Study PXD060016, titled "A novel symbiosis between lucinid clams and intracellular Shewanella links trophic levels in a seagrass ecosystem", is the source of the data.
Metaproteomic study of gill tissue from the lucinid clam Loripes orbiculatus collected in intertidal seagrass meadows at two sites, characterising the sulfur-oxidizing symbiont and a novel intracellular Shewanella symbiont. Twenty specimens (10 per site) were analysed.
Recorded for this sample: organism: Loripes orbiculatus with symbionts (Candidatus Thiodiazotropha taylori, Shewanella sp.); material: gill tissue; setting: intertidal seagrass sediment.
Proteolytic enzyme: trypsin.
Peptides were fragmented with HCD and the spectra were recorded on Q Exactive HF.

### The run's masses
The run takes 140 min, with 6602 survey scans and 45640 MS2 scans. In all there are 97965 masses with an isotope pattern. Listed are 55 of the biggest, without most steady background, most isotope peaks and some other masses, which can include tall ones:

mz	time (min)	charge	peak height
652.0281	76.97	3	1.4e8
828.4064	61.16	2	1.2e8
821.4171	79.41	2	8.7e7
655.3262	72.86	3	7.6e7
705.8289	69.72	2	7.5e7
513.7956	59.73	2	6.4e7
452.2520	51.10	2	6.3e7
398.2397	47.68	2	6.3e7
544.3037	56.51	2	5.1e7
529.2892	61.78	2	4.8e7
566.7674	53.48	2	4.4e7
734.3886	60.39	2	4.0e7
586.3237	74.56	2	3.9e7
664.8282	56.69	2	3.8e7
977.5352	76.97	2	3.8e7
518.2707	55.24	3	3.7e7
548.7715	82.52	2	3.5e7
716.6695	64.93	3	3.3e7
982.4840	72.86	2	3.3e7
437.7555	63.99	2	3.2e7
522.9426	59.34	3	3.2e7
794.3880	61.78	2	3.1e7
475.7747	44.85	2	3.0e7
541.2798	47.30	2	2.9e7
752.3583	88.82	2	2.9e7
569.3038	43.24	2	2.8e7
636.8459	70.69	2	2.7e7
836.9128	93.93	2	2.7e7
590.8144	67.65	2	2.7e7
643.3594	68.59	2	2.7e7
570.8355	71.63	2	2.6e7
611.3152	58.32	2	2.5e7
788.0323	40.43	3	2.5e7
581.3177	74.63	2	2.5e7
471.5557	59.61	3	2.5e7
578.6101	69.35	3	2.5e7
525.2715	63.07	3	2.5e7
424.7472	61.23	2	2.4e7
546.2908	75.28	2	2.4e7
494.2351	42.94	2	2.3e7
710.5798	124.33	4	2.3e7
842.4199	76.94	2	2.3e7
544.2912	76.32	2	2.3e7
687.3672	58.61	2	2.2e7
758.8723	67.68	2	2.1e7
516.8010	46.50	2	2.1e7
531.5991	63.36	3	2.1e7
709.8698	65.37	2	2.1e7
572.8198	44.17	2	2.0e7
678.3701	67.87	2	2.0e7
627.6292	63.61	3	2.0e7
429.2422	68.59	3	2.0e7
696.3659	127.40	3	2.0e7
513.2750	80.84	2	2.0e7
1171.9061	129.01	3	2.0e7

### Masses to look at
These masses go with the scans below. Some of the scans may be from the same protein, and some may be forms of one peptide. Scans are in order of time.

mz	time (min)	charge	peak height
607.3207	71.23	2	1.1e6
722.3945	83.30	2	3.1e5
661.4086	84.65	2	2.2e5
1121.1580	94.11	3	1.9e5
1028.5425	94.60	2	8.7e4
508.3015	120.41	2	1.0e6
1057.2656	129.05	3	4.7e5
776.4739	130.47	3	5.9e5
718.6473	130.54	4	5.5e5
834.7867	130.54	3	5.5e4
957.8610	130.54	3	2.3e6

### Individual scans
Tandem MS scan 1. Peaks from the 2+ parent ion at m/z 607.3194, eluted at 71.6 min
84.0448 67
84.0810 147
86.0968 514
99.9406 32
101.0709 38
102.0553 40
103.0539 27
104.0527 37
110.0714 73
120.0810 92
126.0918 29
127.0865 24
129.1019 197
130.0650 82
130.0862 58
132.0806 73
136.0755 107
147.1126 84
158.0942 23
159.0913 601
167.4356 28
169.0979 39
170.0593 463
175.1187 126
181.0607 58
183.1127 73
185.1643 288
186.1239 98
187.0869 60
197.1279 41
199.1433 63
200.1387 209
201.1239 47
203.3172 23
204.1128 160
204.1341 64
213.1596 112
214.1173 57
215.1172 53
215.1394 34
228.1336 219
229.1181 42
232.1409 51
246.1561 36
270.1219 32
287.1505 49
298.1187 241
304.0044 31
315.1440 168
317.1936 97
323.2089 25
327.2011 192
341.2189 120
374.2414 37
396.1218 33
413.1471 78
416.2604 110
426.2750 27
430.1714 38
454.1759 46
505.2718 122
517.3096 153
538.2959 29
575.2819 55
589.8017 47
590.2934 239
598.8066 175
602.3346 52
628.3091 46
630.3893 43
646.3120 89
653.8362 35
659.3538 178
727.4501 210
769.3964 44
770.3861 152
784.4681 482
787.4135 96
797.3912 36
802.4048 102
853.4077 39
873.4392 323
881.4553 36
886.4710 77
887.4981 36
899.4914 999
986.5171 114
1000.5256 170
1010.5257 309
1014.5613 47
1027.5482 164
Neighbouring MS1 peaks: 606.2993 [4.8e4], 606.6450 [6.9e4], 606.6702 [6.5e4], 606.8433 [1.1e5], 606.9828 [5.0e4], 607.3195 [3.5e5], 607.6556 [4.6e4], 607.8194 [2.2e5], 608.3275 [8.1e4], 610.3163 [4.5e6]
Top hit: WQDGPLTVAAR (confidence 99%)
Protein: CbbQ/NirQ/NorQ/GpvN family protein (KME65_03140, A0A944M5N6, Candidatus Thiodiazotropha)
Labelled peaks: 175.1187 y1+ | 246.1561 y2+ | 317.1936 y3+ | 416.2604 y4+ | 517.3096 y5+ | 630.3893 y6+ | 727.4501 y7+ | 784.4681 y8+ | 899.4914 y9+ | 1027.5482 y10+ | 315.1440 b2+ | 430.1714 b3+ | 158.0942 y1-NH3+ | 1010.5257 y10-NH3+ | 505.2718 y10-H2O++ | 298.1187 b2-NH3+ | 413.1471 b3-NH3+ | 287.1505 a2+ | 598.8066 precursor-NH3++ | 183.1127 TV-H2O internal | 197.1279 LT-H2O internal | 201.1239 TV internal | 215.1394 LT internal | 84.0448 imm Q-NH3 | 86.0968 imm L/I | 101.0709 imm Q | 159.0913 imm W

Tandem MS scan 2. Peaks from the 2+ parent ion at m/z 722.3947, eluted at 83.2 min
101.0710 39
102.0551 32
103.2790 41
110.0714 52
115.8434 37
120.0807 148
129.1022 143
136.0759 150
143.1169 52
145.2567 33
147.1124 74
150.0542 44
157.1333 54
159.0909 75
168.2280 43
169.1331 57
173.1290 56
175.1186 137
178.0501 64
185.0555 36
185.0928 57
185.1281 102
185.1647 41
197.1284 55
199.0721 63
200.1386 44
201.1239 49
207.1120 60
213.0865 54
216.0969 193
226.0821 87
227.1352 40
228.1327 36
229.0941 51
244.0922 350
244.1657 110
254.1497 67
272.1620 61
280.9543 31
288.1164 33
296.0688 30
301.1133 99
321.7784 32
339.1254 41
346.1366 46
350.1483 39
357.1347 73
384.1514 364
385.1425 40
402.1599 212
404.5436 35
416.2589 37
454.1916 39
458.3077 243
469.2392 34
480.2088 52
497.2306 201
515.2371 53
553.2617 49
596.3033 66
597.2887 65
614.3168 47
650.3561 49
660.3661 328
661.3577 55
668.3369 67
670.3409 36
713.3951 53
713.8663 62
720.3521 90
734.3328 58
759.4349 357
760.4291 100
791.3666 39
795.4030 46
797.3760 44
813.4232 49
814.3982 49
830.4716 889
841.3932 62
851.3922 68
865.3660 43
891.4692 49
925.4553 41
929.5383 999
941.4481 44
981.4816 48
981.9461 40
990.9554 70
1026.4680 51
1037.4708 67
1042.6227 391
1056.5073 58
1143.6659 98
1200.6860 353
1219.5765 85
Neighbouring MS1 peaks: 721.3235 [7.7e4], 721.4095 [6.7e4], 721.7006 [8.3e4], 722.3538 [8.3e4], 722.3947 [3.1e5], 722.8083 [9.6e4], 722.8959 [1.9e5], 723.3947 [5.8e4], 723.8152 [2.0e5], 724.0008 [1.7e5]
Top hit: NEGTIVAVSDGIIR (confidence 99%)
Protein: ATP synthase subunit alpha (atpA, A0A073KU12, Shewanella xiamenensis)
Labelled peaks: 175.1186 y1+ | 458.3077 y4+ | 660.3661 y6+ | 759.4349 y7+ | 830.4716 y8+ | 929.5383 y9+ | 1042.6227 y10+ | 1143.6659 y11+ | 1200.6860 y12+ | 244.0922 b2+ | 301.1133 b3+ | 402.1599 b4+ | 614.3168 b6+ | 226.0821 b2-H2O+ | 384.1514 b4-H2O+ | 497.2306 b5-H2O+ | 596.3033 b6-H2O+ | 597.2887 b6-NH3+ | 1026.4680 b11-NH3+ | 216.0969 a2+ | 254.1497 GTI-H2O internal | 272.1620 GTI internal | 288.1164 EGT internal | 102.0551 imm E

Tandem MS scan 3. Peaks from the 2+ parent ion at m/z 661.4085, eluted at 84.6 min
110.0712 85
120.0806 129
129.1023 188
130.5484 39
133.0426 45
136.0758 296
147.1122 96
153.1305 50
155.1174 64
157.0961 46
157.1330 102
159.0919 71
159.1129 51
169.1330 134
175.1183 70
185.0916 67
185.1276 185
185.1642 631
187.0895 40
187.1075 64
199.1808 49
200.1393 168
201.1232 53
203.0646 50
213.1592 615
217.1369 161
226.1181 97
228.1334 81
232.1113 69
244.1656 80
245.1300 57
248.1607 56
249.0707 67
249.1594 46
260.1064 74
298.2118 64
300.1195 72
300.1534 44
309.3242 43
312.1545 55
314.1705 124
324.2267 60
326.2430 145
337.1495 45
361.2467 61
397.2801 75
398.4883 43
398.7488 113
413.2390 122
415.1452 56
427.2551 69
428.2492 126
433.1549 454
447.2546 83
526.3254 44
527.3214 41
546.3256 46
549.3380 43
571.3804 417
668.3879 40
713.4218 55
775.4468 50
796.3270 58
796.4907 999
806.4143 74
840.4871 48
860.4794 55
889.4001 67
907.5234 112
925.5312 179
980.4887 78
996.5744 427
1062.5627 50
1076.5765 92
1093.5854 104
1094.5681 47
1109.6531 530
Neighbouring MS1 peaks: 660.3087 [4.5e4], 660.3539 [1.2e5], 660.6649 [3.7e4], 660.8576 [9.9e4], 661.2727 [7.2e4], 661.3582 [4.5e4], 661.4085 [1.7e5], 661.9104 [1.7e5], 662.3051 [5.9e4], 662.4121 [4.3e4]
Top hit: VILAEPQPLLTK (confidence 99%)
Protein: Tryptophan--tRNA ligase (JAZ07_24255, A0A9E4N8E7, Candidatus Thiodiazotropha)
Labelled peaks: 147.1122 y1+ | 248.1607 y2+ | 361.2467 y3+ | 571.3804 y5+ | 796.4907 y7+ | 398.7488 y7++ | 925.5312 y8+ | 996.5744 y9+ | 1109.6531 y10+ | 213.1592 b2+ | 326.2430 b3+ | 397.2801 b4+ | 526.3254 b5+ | 129.1023 y1-H2O+ | 907.5234 y8-H2O+ | 546.3256 y10-H2O++ | 185.1642 a2+ | 157.1330 LA-CO internal | 185.1276 LA internal | 226.1181 PQ internal | 298.2118 ILA internal | 314.1705 LAE internal | 324.2267 PLL internal | 427.2551 ILAE internal | 549.3380 PQPLL internal

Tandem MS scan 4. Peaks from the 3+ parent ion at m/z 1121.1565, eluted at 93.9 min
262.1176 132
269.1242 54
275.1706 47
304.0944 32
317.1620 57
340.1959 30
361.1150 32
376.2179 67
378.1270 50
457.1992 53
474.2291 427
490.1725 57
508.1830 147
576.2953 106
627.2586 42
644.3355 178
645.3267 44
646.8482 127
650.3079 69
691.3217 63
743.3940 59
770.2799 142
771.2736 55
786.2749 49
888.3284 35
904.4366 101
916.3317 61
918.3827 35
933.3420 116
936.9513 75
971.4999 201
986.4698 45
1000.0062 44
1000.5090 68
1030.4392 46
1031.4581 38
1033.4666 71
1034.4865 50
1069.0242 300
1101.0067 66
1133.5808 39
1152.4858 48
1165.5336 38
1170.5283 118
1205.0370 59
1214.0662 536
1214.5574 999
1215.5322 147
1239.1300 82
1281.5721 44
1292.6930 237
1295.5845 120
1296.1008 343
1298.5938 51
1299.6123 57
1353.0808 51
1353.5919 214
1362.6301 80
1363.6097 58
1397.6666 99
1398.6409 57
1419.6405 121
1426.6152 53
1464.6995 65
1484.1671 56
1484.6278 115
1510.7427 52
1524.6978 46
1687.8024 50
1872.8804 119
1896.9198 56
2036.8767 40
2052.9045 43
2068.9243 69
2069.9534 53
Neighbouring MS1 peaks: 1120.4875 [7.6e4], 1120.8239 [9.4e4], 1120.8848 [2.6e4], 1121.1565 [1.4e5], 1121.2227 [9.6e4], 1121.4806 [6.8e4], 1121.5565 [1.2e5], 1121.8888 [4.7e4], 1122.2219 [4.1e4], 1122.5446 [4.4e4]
Top hit: FGGMDFDYPETETETEIVQHEGGVDAETAGK isolated at M+2 (confidence 99%)
Protein: a variant or close relative of CbbQ/NirQ/NorQ/GpvN family protein (KME65_03140, A0A944M5N6, Candidatus Thiodiazotropha)
Labelled peaks: 275.1706 y3+ | 376.2179 y4+ | 576.2953 y6+ | 691.3217 y7+ | 904.4366 y10+ | 1033.4666 y11+ | 1170.5283 y12+ | 1298.5938 y13+ | 1397.6666 y14+ | 1510.7427 y15+ | 1101.0067 y21++ | 1165.5336 y22++ | 1214.0662 y23++ | 1295.5845 y24++ | 1353.0808 y25++ | 1426.6152 y26++ | 1484.1671 y27++ | 262.1176 b3+ | 508.1830 b5+ | 770.2799 b7+ | 933.3420 b8+ | 1281.5721 y13-NH3+ | 1205.0370 y23-H2O++ | 490.1725 b5-H2O+ | 304.0944 GMD internal | 361.1150 GGMD internal | 378.1270 DFD internal | 1214.5574 y23++ isotope | 1353.5919 y25++ isotope

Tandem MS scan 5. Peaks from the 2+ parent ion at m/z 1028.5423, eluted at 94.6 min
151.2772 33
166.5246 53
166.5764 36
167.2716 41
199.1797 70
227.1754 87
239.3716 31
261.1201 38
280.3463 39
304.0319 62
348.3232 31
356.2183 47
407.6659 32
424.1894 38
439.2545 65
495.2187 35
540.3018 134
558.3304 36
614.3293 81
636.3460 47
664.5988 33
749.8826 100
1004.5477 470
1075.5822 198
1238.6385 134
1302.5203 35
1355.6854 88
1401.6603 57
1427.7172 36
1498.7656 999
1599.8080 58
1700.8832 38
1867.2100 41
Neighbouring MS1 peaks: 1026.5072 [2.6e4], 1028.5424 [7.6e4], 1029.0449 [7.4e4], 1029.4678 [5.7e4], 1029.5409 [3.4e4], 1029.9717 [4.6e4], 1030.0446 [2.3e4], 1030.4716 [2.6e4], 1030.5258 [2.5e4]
Top hit: LIETTPYYAPATVAGGIYR (confidence 90%)
Protein: TAXI family TRAP transporter solute-binding subunit (JAZ07_12400, A0A9E4N3U3, Candidatus Thiodiazotropha)
Labelled peaks: 636.3460 y6+ | 1004.5477 y10+ | 1075.5822 y11+ | 1238.6385 y12+ | 1498.7656 y14+ | 749.8826 y14++ | 1599.8080 y15+ | 1700.8832 y16+ | 227.1754 b2+ | 356.2183 b3+ | 439.2545 b4-H2O+ | 540.3018 b5-H2O+ | 199.1797 a2+ | 261.1201 PY internal | 495.2187 PYYA internal

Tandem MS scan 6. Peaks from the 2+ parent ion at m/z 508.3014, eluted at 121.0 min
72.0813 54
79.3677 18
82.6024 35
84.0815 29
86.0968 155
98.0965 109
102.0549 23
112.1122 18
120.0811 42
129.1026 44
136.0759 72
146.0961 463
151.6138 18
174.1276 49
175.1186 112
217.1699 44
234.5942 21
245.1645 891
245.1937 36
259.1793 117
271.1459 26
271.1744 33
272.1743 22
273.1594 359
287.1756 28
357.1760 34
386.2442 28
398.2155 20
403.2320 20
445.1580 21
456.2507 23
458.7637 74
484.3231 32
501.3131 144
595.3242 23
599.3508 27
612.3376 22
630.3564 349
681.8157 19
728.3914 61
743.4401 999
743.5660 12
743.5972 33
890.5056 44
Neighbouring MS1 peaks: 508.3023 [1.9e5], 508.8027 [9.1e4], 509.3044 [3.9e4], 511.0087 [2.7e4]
Top hit: no peptide assigned

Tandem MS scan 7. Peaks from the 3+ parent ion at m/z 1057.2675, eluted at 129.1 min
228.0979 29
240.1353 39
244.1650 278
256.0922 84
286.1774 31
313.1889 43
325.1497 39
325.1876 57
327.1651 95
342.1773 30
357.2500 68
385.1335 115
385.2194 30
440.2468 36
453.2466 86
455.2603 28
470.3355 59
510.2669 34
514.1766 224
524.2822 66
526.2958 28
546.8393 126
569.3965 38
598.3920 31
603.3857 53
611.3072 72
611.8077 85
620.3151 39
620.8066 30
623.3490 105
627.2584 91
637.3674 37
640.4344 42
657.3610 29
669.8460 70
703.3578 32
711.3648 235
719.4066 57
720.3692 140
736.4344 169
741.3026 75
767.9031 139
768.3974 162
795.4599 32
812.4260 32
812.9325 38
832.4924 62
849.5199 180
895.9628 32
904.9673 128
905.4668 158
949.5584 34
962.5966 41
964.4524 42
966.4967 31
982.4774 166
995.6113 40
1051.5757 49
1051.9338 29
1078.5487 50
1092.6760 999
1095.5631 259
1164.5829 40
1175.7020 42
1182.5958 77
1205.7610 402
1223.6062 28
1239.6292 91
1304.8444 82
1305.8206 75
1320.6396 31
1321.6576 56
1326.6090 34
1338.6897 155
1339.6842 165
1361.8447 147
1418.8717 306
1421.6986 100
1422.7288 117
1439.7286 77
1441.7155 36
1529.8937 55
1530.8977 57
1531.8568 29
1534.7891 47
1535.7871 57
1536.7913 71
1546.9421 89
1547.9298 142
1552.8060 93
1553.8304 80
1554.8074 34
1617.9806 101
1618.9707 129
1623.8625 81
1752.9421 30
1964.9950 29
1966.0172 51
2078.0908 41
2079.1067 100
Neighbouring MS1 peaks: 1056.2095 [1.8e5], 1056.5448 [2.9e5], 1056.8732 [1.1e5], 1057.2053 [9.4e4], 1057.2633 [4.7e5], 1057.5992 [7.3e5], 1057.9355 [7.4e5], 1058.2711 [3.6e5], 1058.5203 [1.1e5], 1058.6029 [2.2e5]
Top hit: [Delta:H(2)C(2)]-NDEELNKLLSGVTIAQGGVLPNIQAVLLPK (confidence 80%)
Protein: Histone H2A (JAY77_15490, A0A9E4NLL4, Candidatus Thiodiazotropha), if the peptide is right
Labelled peaks: 244.1650 y2+ | 357.2500 y3+ | 470.3355 y4+ | 569.3965 y5+ | 640.4344 y6+ | 995.6113 y9+ | 1092.6760 y10+ | 546.8393 y10++ | 1205.7610 y11+ | 603.3857 y11++ | 1304.8444 y12+ | 1361.8447 y13+ | 1418.8717 y14+ | 1546.9421 y15+ | 1617.9806 y16+ | 256.0922 b2+ | 385.1335 b3+ | 514.1766 b4+ | 627.2584 b5+ | 741.3026 b6+ | 982.4774 b8+ | 1095.5631 b9+ | 1182.5958 b10+ | 1239.6292 b11+ | 620.3151 b11++ | 1338.6897 b12+ | 669.8460 b12++ | 1439.7286 b13+ | 720.3692 b13++ | 1552.8060 b14+ | 1623.8625 b15+ | 812.4260 b15++ | 904.9673 b17++ | 1964.9950 b19+ | 2078.0908 b20+ | 1529.8937 y15-NH3+ | 1078.5487 b9-NH3+ | 1164.5829 b10-H2O+ | 611.3072 b11-H2O++ | 611.8077 b11-NH3++ | 1321.6576 b12-NH3+ | 1422.7288 b13-NH3+ | 711.3648 b13-H2O++ | 1534.7891 b14-H2O+ | 1535.7871 b14-NH3+ | 767.9031 b14-H2O++ | 768.3974 b14-NH3++ | 895.9628 b17-H2O++ | 228.0979 a2+ | 1051.5757 precursor-NH3+++ | 286.1774 TIA internal | 325.1876 LPN internal | 342.1773 QGGV internal | 453.2466 PNIQ internal | 524.2822 PNIQA internal | 623.3490 PNIQAV internal | 812.9325 b15++ isotope | 905.4668 b17++ isotope | 1339.6842 b12+ isotope | 1530.8977 y15-NH3+ isotope | 1536.7913 b14-NH3+ isotope | 1618.9707 y16+ isotope | 2079.1067 b20+ isotope

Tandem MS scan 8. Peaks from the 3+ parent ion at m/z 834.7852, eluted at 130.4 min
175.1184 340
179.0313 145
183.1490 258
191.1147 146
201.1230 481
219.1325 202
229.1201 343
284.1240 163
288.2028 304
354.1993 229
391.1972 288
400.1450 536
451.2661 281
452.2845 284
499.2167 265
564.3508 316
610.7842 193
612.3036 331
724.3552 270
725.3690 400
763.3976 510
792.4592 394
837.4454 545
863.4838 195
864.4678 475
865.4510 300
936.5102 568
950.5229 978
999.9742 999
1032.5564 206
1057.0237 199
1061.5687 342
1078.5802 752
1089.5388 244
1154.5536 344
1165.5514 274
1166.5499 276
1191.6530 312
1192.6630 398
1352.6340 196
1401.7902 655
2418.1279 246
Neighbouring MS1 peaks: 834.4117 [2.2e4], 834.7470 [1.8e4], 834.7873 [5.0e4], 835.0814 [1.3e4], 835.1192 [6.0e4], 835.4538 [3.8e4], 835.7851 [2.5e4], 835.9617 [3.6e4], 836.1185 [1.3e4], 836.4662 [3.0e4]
Top hit: DLATYGFLGYPLLQSADILIYR (confidence 90%)
Protein: Tryptophan--tRNA ligase (JAZ07_24255, A0A9E4N8E7, Candidatus Thiodiazotropha)
Labelled peaks: 175.1184 y1+ | 451.2661 y3+ | 564.3508 y4+ | 792.4592 y6+ | 863.4838 y7+ | 950.5229 y8+ | 1078.5802 y9+ | 1191.6530 y10+ | 1401.7902 y12+ | 229.1201 b2+ | 1061.5687 y9-NH3+ | 201.1230 a2+ | 452.2845 PLLQ internal | 1192.6630 y10+ isotope

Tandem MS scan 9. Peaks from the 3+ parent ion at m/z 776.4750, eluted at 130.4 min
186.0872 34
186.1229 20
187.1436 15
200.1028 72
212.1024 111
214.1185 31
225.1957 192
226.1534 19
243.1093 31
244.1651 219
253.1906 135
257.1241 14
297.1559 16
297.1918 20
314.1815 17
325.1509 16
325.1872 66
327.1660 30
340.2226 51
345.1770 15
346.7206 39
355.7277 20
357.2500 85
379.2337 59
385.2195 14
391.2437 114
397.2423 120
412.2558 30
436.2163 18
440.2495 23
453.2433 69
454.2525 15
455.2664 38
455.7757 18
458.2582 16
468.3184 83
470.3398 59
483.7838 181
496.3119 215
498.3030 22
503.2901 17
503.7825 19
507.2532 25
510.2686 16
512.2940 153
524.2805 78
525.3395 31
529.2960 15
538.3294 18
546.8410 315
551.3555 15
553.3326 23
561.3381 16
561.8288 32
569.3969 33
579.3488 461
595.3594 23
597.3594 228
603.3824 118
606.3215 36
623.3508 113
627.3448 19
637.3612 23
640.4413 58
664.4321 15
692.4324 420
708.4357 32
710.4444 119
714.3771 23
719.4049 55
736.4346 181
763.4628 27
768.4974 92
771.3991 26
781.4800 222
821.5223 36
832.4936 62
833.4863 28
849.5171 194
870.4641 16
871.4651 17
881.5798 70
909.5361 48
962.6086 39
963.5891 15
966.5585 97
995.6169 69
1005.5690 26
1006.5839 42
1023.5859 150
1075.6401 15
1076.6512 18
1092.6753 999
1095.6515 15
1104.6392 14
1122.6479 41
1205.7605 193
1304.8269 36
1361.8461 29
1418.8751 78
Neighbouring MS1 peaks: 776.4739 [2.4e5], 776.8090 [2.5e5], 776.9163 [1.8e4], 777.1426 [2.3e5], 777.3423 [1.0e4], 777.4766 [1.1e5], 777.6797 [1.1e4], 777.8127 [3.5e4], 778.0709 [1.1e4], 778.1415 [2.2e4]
Top hit: [Delta:H(2)C(2)]-LLSGVTIAQGGVLPNIQAVLLPK (confidence 90%)
Protein: Histone H2A (JAY77_15490, A0A9E4NLL4, Candidatus Thiodiazotropha)
Labelled peaks: 244.1651 y2+ | 357.2500 y3+ | 569.3969 y5+ | 640.4413 y6+ | 768.4974 y7+ | 881.5798 y8+ | 995.6169 y9+ | 1092.6753 y10+ | 546.8410 y10++ | 1205.7605 y11+ | 603.3824 y11++ | 1304.8269 y12+ | 1361.8461 y13+ | 1418.8751 y14+ | 253.1906 b2+ | 340.2226 b3+ | 397.2423 b4+ | 496.3119 b5+ | 597.3594 b6+ | 710.4444 b7+ | 781.4800 b8+ | 909.5361 b9+ | 966.5585 b10+ | 1023.5859 b11+ | 1122.6479 b12+ | 226.1534 y2-H2O+ | 1075.6401 y10-NH3+ | 538.3294 y10-NH3++ | 379.2337 b4-H2O+ | 579.3488 b6-H2O+ | 692.4324 b7-H2O+ | 763.4628 b8-H2O+ | 1005.5690 b11-H2O+ | 1104.6392 b12-H2O+ | 225.1957 a2+ | 468.3184 a5+ | 186.0872 QG internal | 200.1028 AQ internal | 212.1024 PN internal | 214.1185 GGV internal | 243.1093 QGG internal | 257.1241 AQG internal | 325.1872 LPN internal | 345.1770 SGVT internal | 412.2558 IQAV internal | 453.2433 PNIQ internal | 524.2805 PNIQA internal | 623.3508 PNIQAV internal | 1076.6512 y10-NH3+ isotope

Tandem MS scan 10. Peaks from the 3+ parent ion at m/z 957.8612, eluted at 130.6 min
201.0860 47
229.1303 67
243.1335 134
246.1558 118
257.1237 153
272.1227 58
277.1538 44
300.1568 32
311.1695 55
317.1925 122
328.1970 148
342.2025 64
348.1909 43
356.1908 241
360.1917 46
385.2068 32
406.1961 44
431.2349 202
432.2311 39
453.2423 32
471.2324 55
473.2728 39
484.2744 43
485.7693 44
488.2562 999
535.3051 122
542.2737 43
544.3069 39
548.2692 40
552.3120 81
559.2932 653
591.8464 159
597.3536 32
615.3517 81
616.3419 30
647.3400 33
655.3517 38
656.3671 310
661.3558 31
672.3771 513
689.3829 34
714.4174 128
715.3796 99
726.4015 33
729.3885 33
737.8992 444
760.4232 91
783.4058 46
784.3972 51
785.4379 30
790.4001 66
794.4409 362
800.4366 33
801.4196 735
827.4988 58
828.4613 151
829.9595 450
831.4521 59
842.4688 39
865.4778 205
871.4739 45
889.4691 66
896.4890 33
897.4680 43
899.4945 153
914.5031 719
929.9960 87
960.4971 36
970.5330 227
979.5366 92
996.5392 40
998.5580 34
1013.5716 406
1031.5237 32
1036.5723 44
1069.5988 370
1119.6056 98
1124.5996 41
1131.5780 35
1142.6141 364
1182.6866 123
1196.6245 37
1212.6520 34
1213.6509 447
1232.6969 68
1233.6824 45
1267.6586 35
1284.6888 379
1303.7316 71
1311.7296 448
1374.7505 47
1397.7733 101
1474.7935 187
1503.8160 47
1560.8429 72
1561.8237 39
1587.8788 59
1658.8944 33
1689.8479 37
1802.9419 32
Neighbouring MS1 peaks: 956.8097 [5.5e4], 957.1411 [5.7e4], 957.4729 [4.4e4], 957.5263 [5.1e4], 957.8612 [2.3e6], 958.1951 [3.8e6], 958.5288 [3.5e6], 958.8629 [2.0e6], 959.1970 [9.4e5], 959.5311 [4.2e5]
Top hit: VGAGAPVYLAAVLEYLAAEVLELAGNAAR (confidence 99%)
Protein: Histone H2A (JAY77_15490, A0A9E4NLL4, Candidatus Thiodiazotropha)
Labelled peaks: 246.1558 y2+ | 317.1925 y3+ | 431.2349 y4+ | 488.2562 y5+ | 559.2932 y6+ | 672.3771 y7+ | 801.4196 y8+ | 914.5031 y9+ | 1013.5716 y10+ | 1142.6141 y11+ | 1213.6509 y12+ | 1284.6888 y13+ | 1397.7733 y14+ | 1560.8429 y15+ | 356.1908 b5+ | 453.2423 b6+ | 552.3120 b7+ | 715.3796 b8+ | 828.4613 b9+ | 899.4945 b10+ | 970.5330 b11+ | 1069.5988 b12+ | 1182.6866 b13+ | 1311.7296 b14+ | 1474.7935 b15+ | 1587.8788 b16+ | 229.1303 y2-NH3+ | 471.2324 y5-NH3+ | 655.3517 y7-NH3+ | 783.4058 y8-H2O+ | 784.3972 y8-NH3+ | 896.4890 y9-H2O+ | 996.5392 y10-NH3+ | 1124.5996 y11-H2O+ | 1196.6245 y12-NH3+ | 1267.6586 y13-NH3+ | 328.1970 a5+ | 201.0860 AE internal | 243.1335 LE internal | 257.1237 NAA internal | 272.1227 AAE internal | 277.1538 YL internal | 300.1568 AEV internal | 342.2025 VLE internal | 348.1909 YLA internal | 360.1917 PVY internal | 385.2068 LAAE internal | 406.1961 LEY internal | 473.2728 PVYL internal | 615.3517 PVYLAA internal

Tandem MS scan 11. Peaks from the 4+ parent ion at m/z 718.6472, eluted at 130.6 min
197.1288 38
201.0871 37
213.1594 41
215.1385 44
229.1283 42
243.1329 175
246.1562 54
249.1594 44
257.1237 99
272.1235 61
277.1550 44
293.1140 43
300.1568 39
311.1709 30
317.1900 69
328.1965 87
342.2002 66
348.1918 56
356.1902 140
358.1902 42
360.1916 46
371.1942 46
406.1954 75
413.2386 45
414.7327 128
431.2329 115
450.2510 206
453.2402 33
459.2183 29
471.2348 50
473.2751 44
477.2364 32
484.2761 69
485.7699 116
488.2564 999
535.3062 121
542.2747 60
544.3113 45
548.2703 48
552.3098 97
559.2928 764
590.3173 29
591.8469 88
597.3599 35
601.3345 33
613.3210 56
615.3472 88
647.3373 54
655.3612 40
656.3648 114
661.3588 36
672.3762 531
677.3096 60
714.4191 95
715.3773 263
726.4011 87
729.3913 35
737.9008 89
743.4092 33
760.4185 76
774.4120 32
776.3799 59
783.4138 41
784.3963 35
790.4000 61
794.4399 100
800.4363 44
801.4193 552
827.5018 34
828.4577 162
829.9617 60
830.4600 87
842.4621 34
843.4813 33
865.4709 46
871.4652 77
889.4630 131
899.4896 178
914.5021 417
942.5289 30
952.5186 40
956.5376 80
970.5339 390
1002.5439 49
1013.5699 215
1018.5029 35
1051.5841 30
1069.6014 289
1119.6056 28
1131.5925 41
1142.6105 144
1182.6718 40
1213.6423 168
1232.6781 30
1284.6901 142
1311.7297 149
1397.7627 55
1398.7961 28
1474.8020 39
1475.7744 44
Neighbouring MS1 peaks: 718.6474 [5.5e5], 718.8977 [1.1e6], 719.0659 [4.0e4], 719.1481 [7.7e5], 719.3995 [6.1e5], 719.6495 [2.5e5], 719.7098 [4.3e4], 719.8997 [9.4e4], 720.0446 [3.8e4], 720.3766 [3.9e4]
Same neutral mass as scan 10, in a different charge state and at about the same time. Shared peaks include scan 10's y7+, y8+, y9+, y10+, y11+, y12+, y13+ and y14+.
Top hit: VGAGAPVYLAAVLEYLAAEVLELAGNAAR (confidence 99%)
Protein: Histone H2A (JAY77_15490, A0A9E4NLL4, Candidatus Thiodiazotropha)
Labelled peaks: 246.1562 y2+ | 317.1900 y3+ | 431.2329 y4+ | 488.2564 y5+ | 559.2928 y6+ | 672.3762 y7+ | 801.4193 y8+ | 914.5021 y9+ | 1013.5699 y10+ | 1142.6105 y11+ | 1213.6423 y12+ | 1284.6901 y13+ | 1397.7627 y14+ | 356.1902 b5+ | 453.2402 b6+ | 552.3098 b7+ | 715.3773 b8+ | 828.4577 b9+ | 899.4896 b10+ | 970.5339 b11+ | 1069.6014 b12+ | 1182.6718 b13+ | 1311.7297 b14+ | 1474.8020 b15+ | 229.1283 y2-NH3+ | 471.2348 y5-NH3+ | 542.2747 y6-NH3+ | 655.3612 y7-NH3+ | 783.4138 y8-H2O+ | 784.3963 y8-NH3+ | 942.5289 y18-H2O++ | 952.5186 b11-H2O+ | 1051.5841 b12-H2O+ | 328.1965 a5+ | 197.1288 PV internal | 201.0871 AE internal | 213.1594 VL internal | 215.1385 LE-CO internal | 243.1329 LE internal | 249.1594 YL-CO internal | 257.1237 NAA internal | 272.1235 AAE internal | 277.1550 YL internal | 293.1140 EY internal | 300.1568 AEV internal | 342.2002 VLE internal | 348.1918 YLA internal | 360.1916 PVY internal | 371.1942 AAEV internal | 406.1954 LEY internal | 413.2386 AVLE internal | 473.2751 PVYL internal | 477.2364 EYLA internal | 544.3113 PVYLA internal | 615.3472 PVYLAA internal

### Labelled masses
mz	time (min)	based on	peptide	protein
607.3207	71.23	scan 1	WQDGPLTVAAR	CbbQ/NirQ/NorQ/GpvN family protein (A0A944M5N6)
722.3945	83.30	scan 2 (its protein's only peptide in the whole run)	NEGTIVAVSDGIIR	atpA (rests on one peptide)
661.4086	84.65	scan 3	VILAEPQPLLTK	Tryptophan--tRNA ligase (A0A9E4N8E7)
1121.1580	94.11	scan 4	FGGMDFDYPETETETEIVQHEGGVDAETAGK isolated at M+2	a variant or close relative of CbbQ/NirQ/NorQ/GpvN family protein (A0A944M5N6)
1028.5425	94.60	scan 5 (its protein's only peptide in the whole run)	LIETTPYYAPATVAGGIYR	TAXI family TRAP transporter solute-binding subunit (A0A9E4N3U3) (rests on one peptide)
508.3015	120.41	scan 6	no label	-
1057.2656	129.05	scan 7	[Delta:H(2)C(2)]-NDEELNKLLSGVTIAQGGVLPNIQAVLLPK (uncertain)	Histone H2A (A0A9E4NLL4), if the peptide is right
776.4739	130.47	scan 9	[Delta:H(2)C(2)]-LLSGVTIAQGGVLPNIQAVLLPK	Histone H2A (A0A9E4NLL4)
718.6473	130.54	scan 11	VGAGAPVYLAAVLEYLAAEVLELAGNAAR	Histone H2A (A0A9E4NLL4)
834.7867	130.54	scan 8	DLATYGFLGYPLLQSADILIYR	Tryptophan--tRNA ligase (A0A9E4N8E7)
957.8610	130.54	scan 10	VGAGAPVYLAAVLEYLAAEVLELAGNAAR	Histone H2A (A0A9E4NLL4)

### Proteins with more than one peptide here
- Scans 1 and 4: 2 peptides of CbbQ/NirQ/NorQ/GpvN family protein (KME65_03140, A0A944M5N6, Candidatus Thiodiazotropha) or of its close relatives.
- Scans 3 and 8: 2 peptides of Tryptophan--tRNA ligase (JAZ07_24255, A0A9E4N8E7, Candidatus Thiodiazotropha). These scans cover residues 113-134 and 234-245 of its 392 residues.
- Scans 9, 10 and 11: 2 peptides of Histone H2A (JAY77_15490, A0A9E4NLL4, Candidatus Thiodiazotropha). These scans cover residues 43-71 and 96-118 of its 125 residues. Scan 7 may belong here too.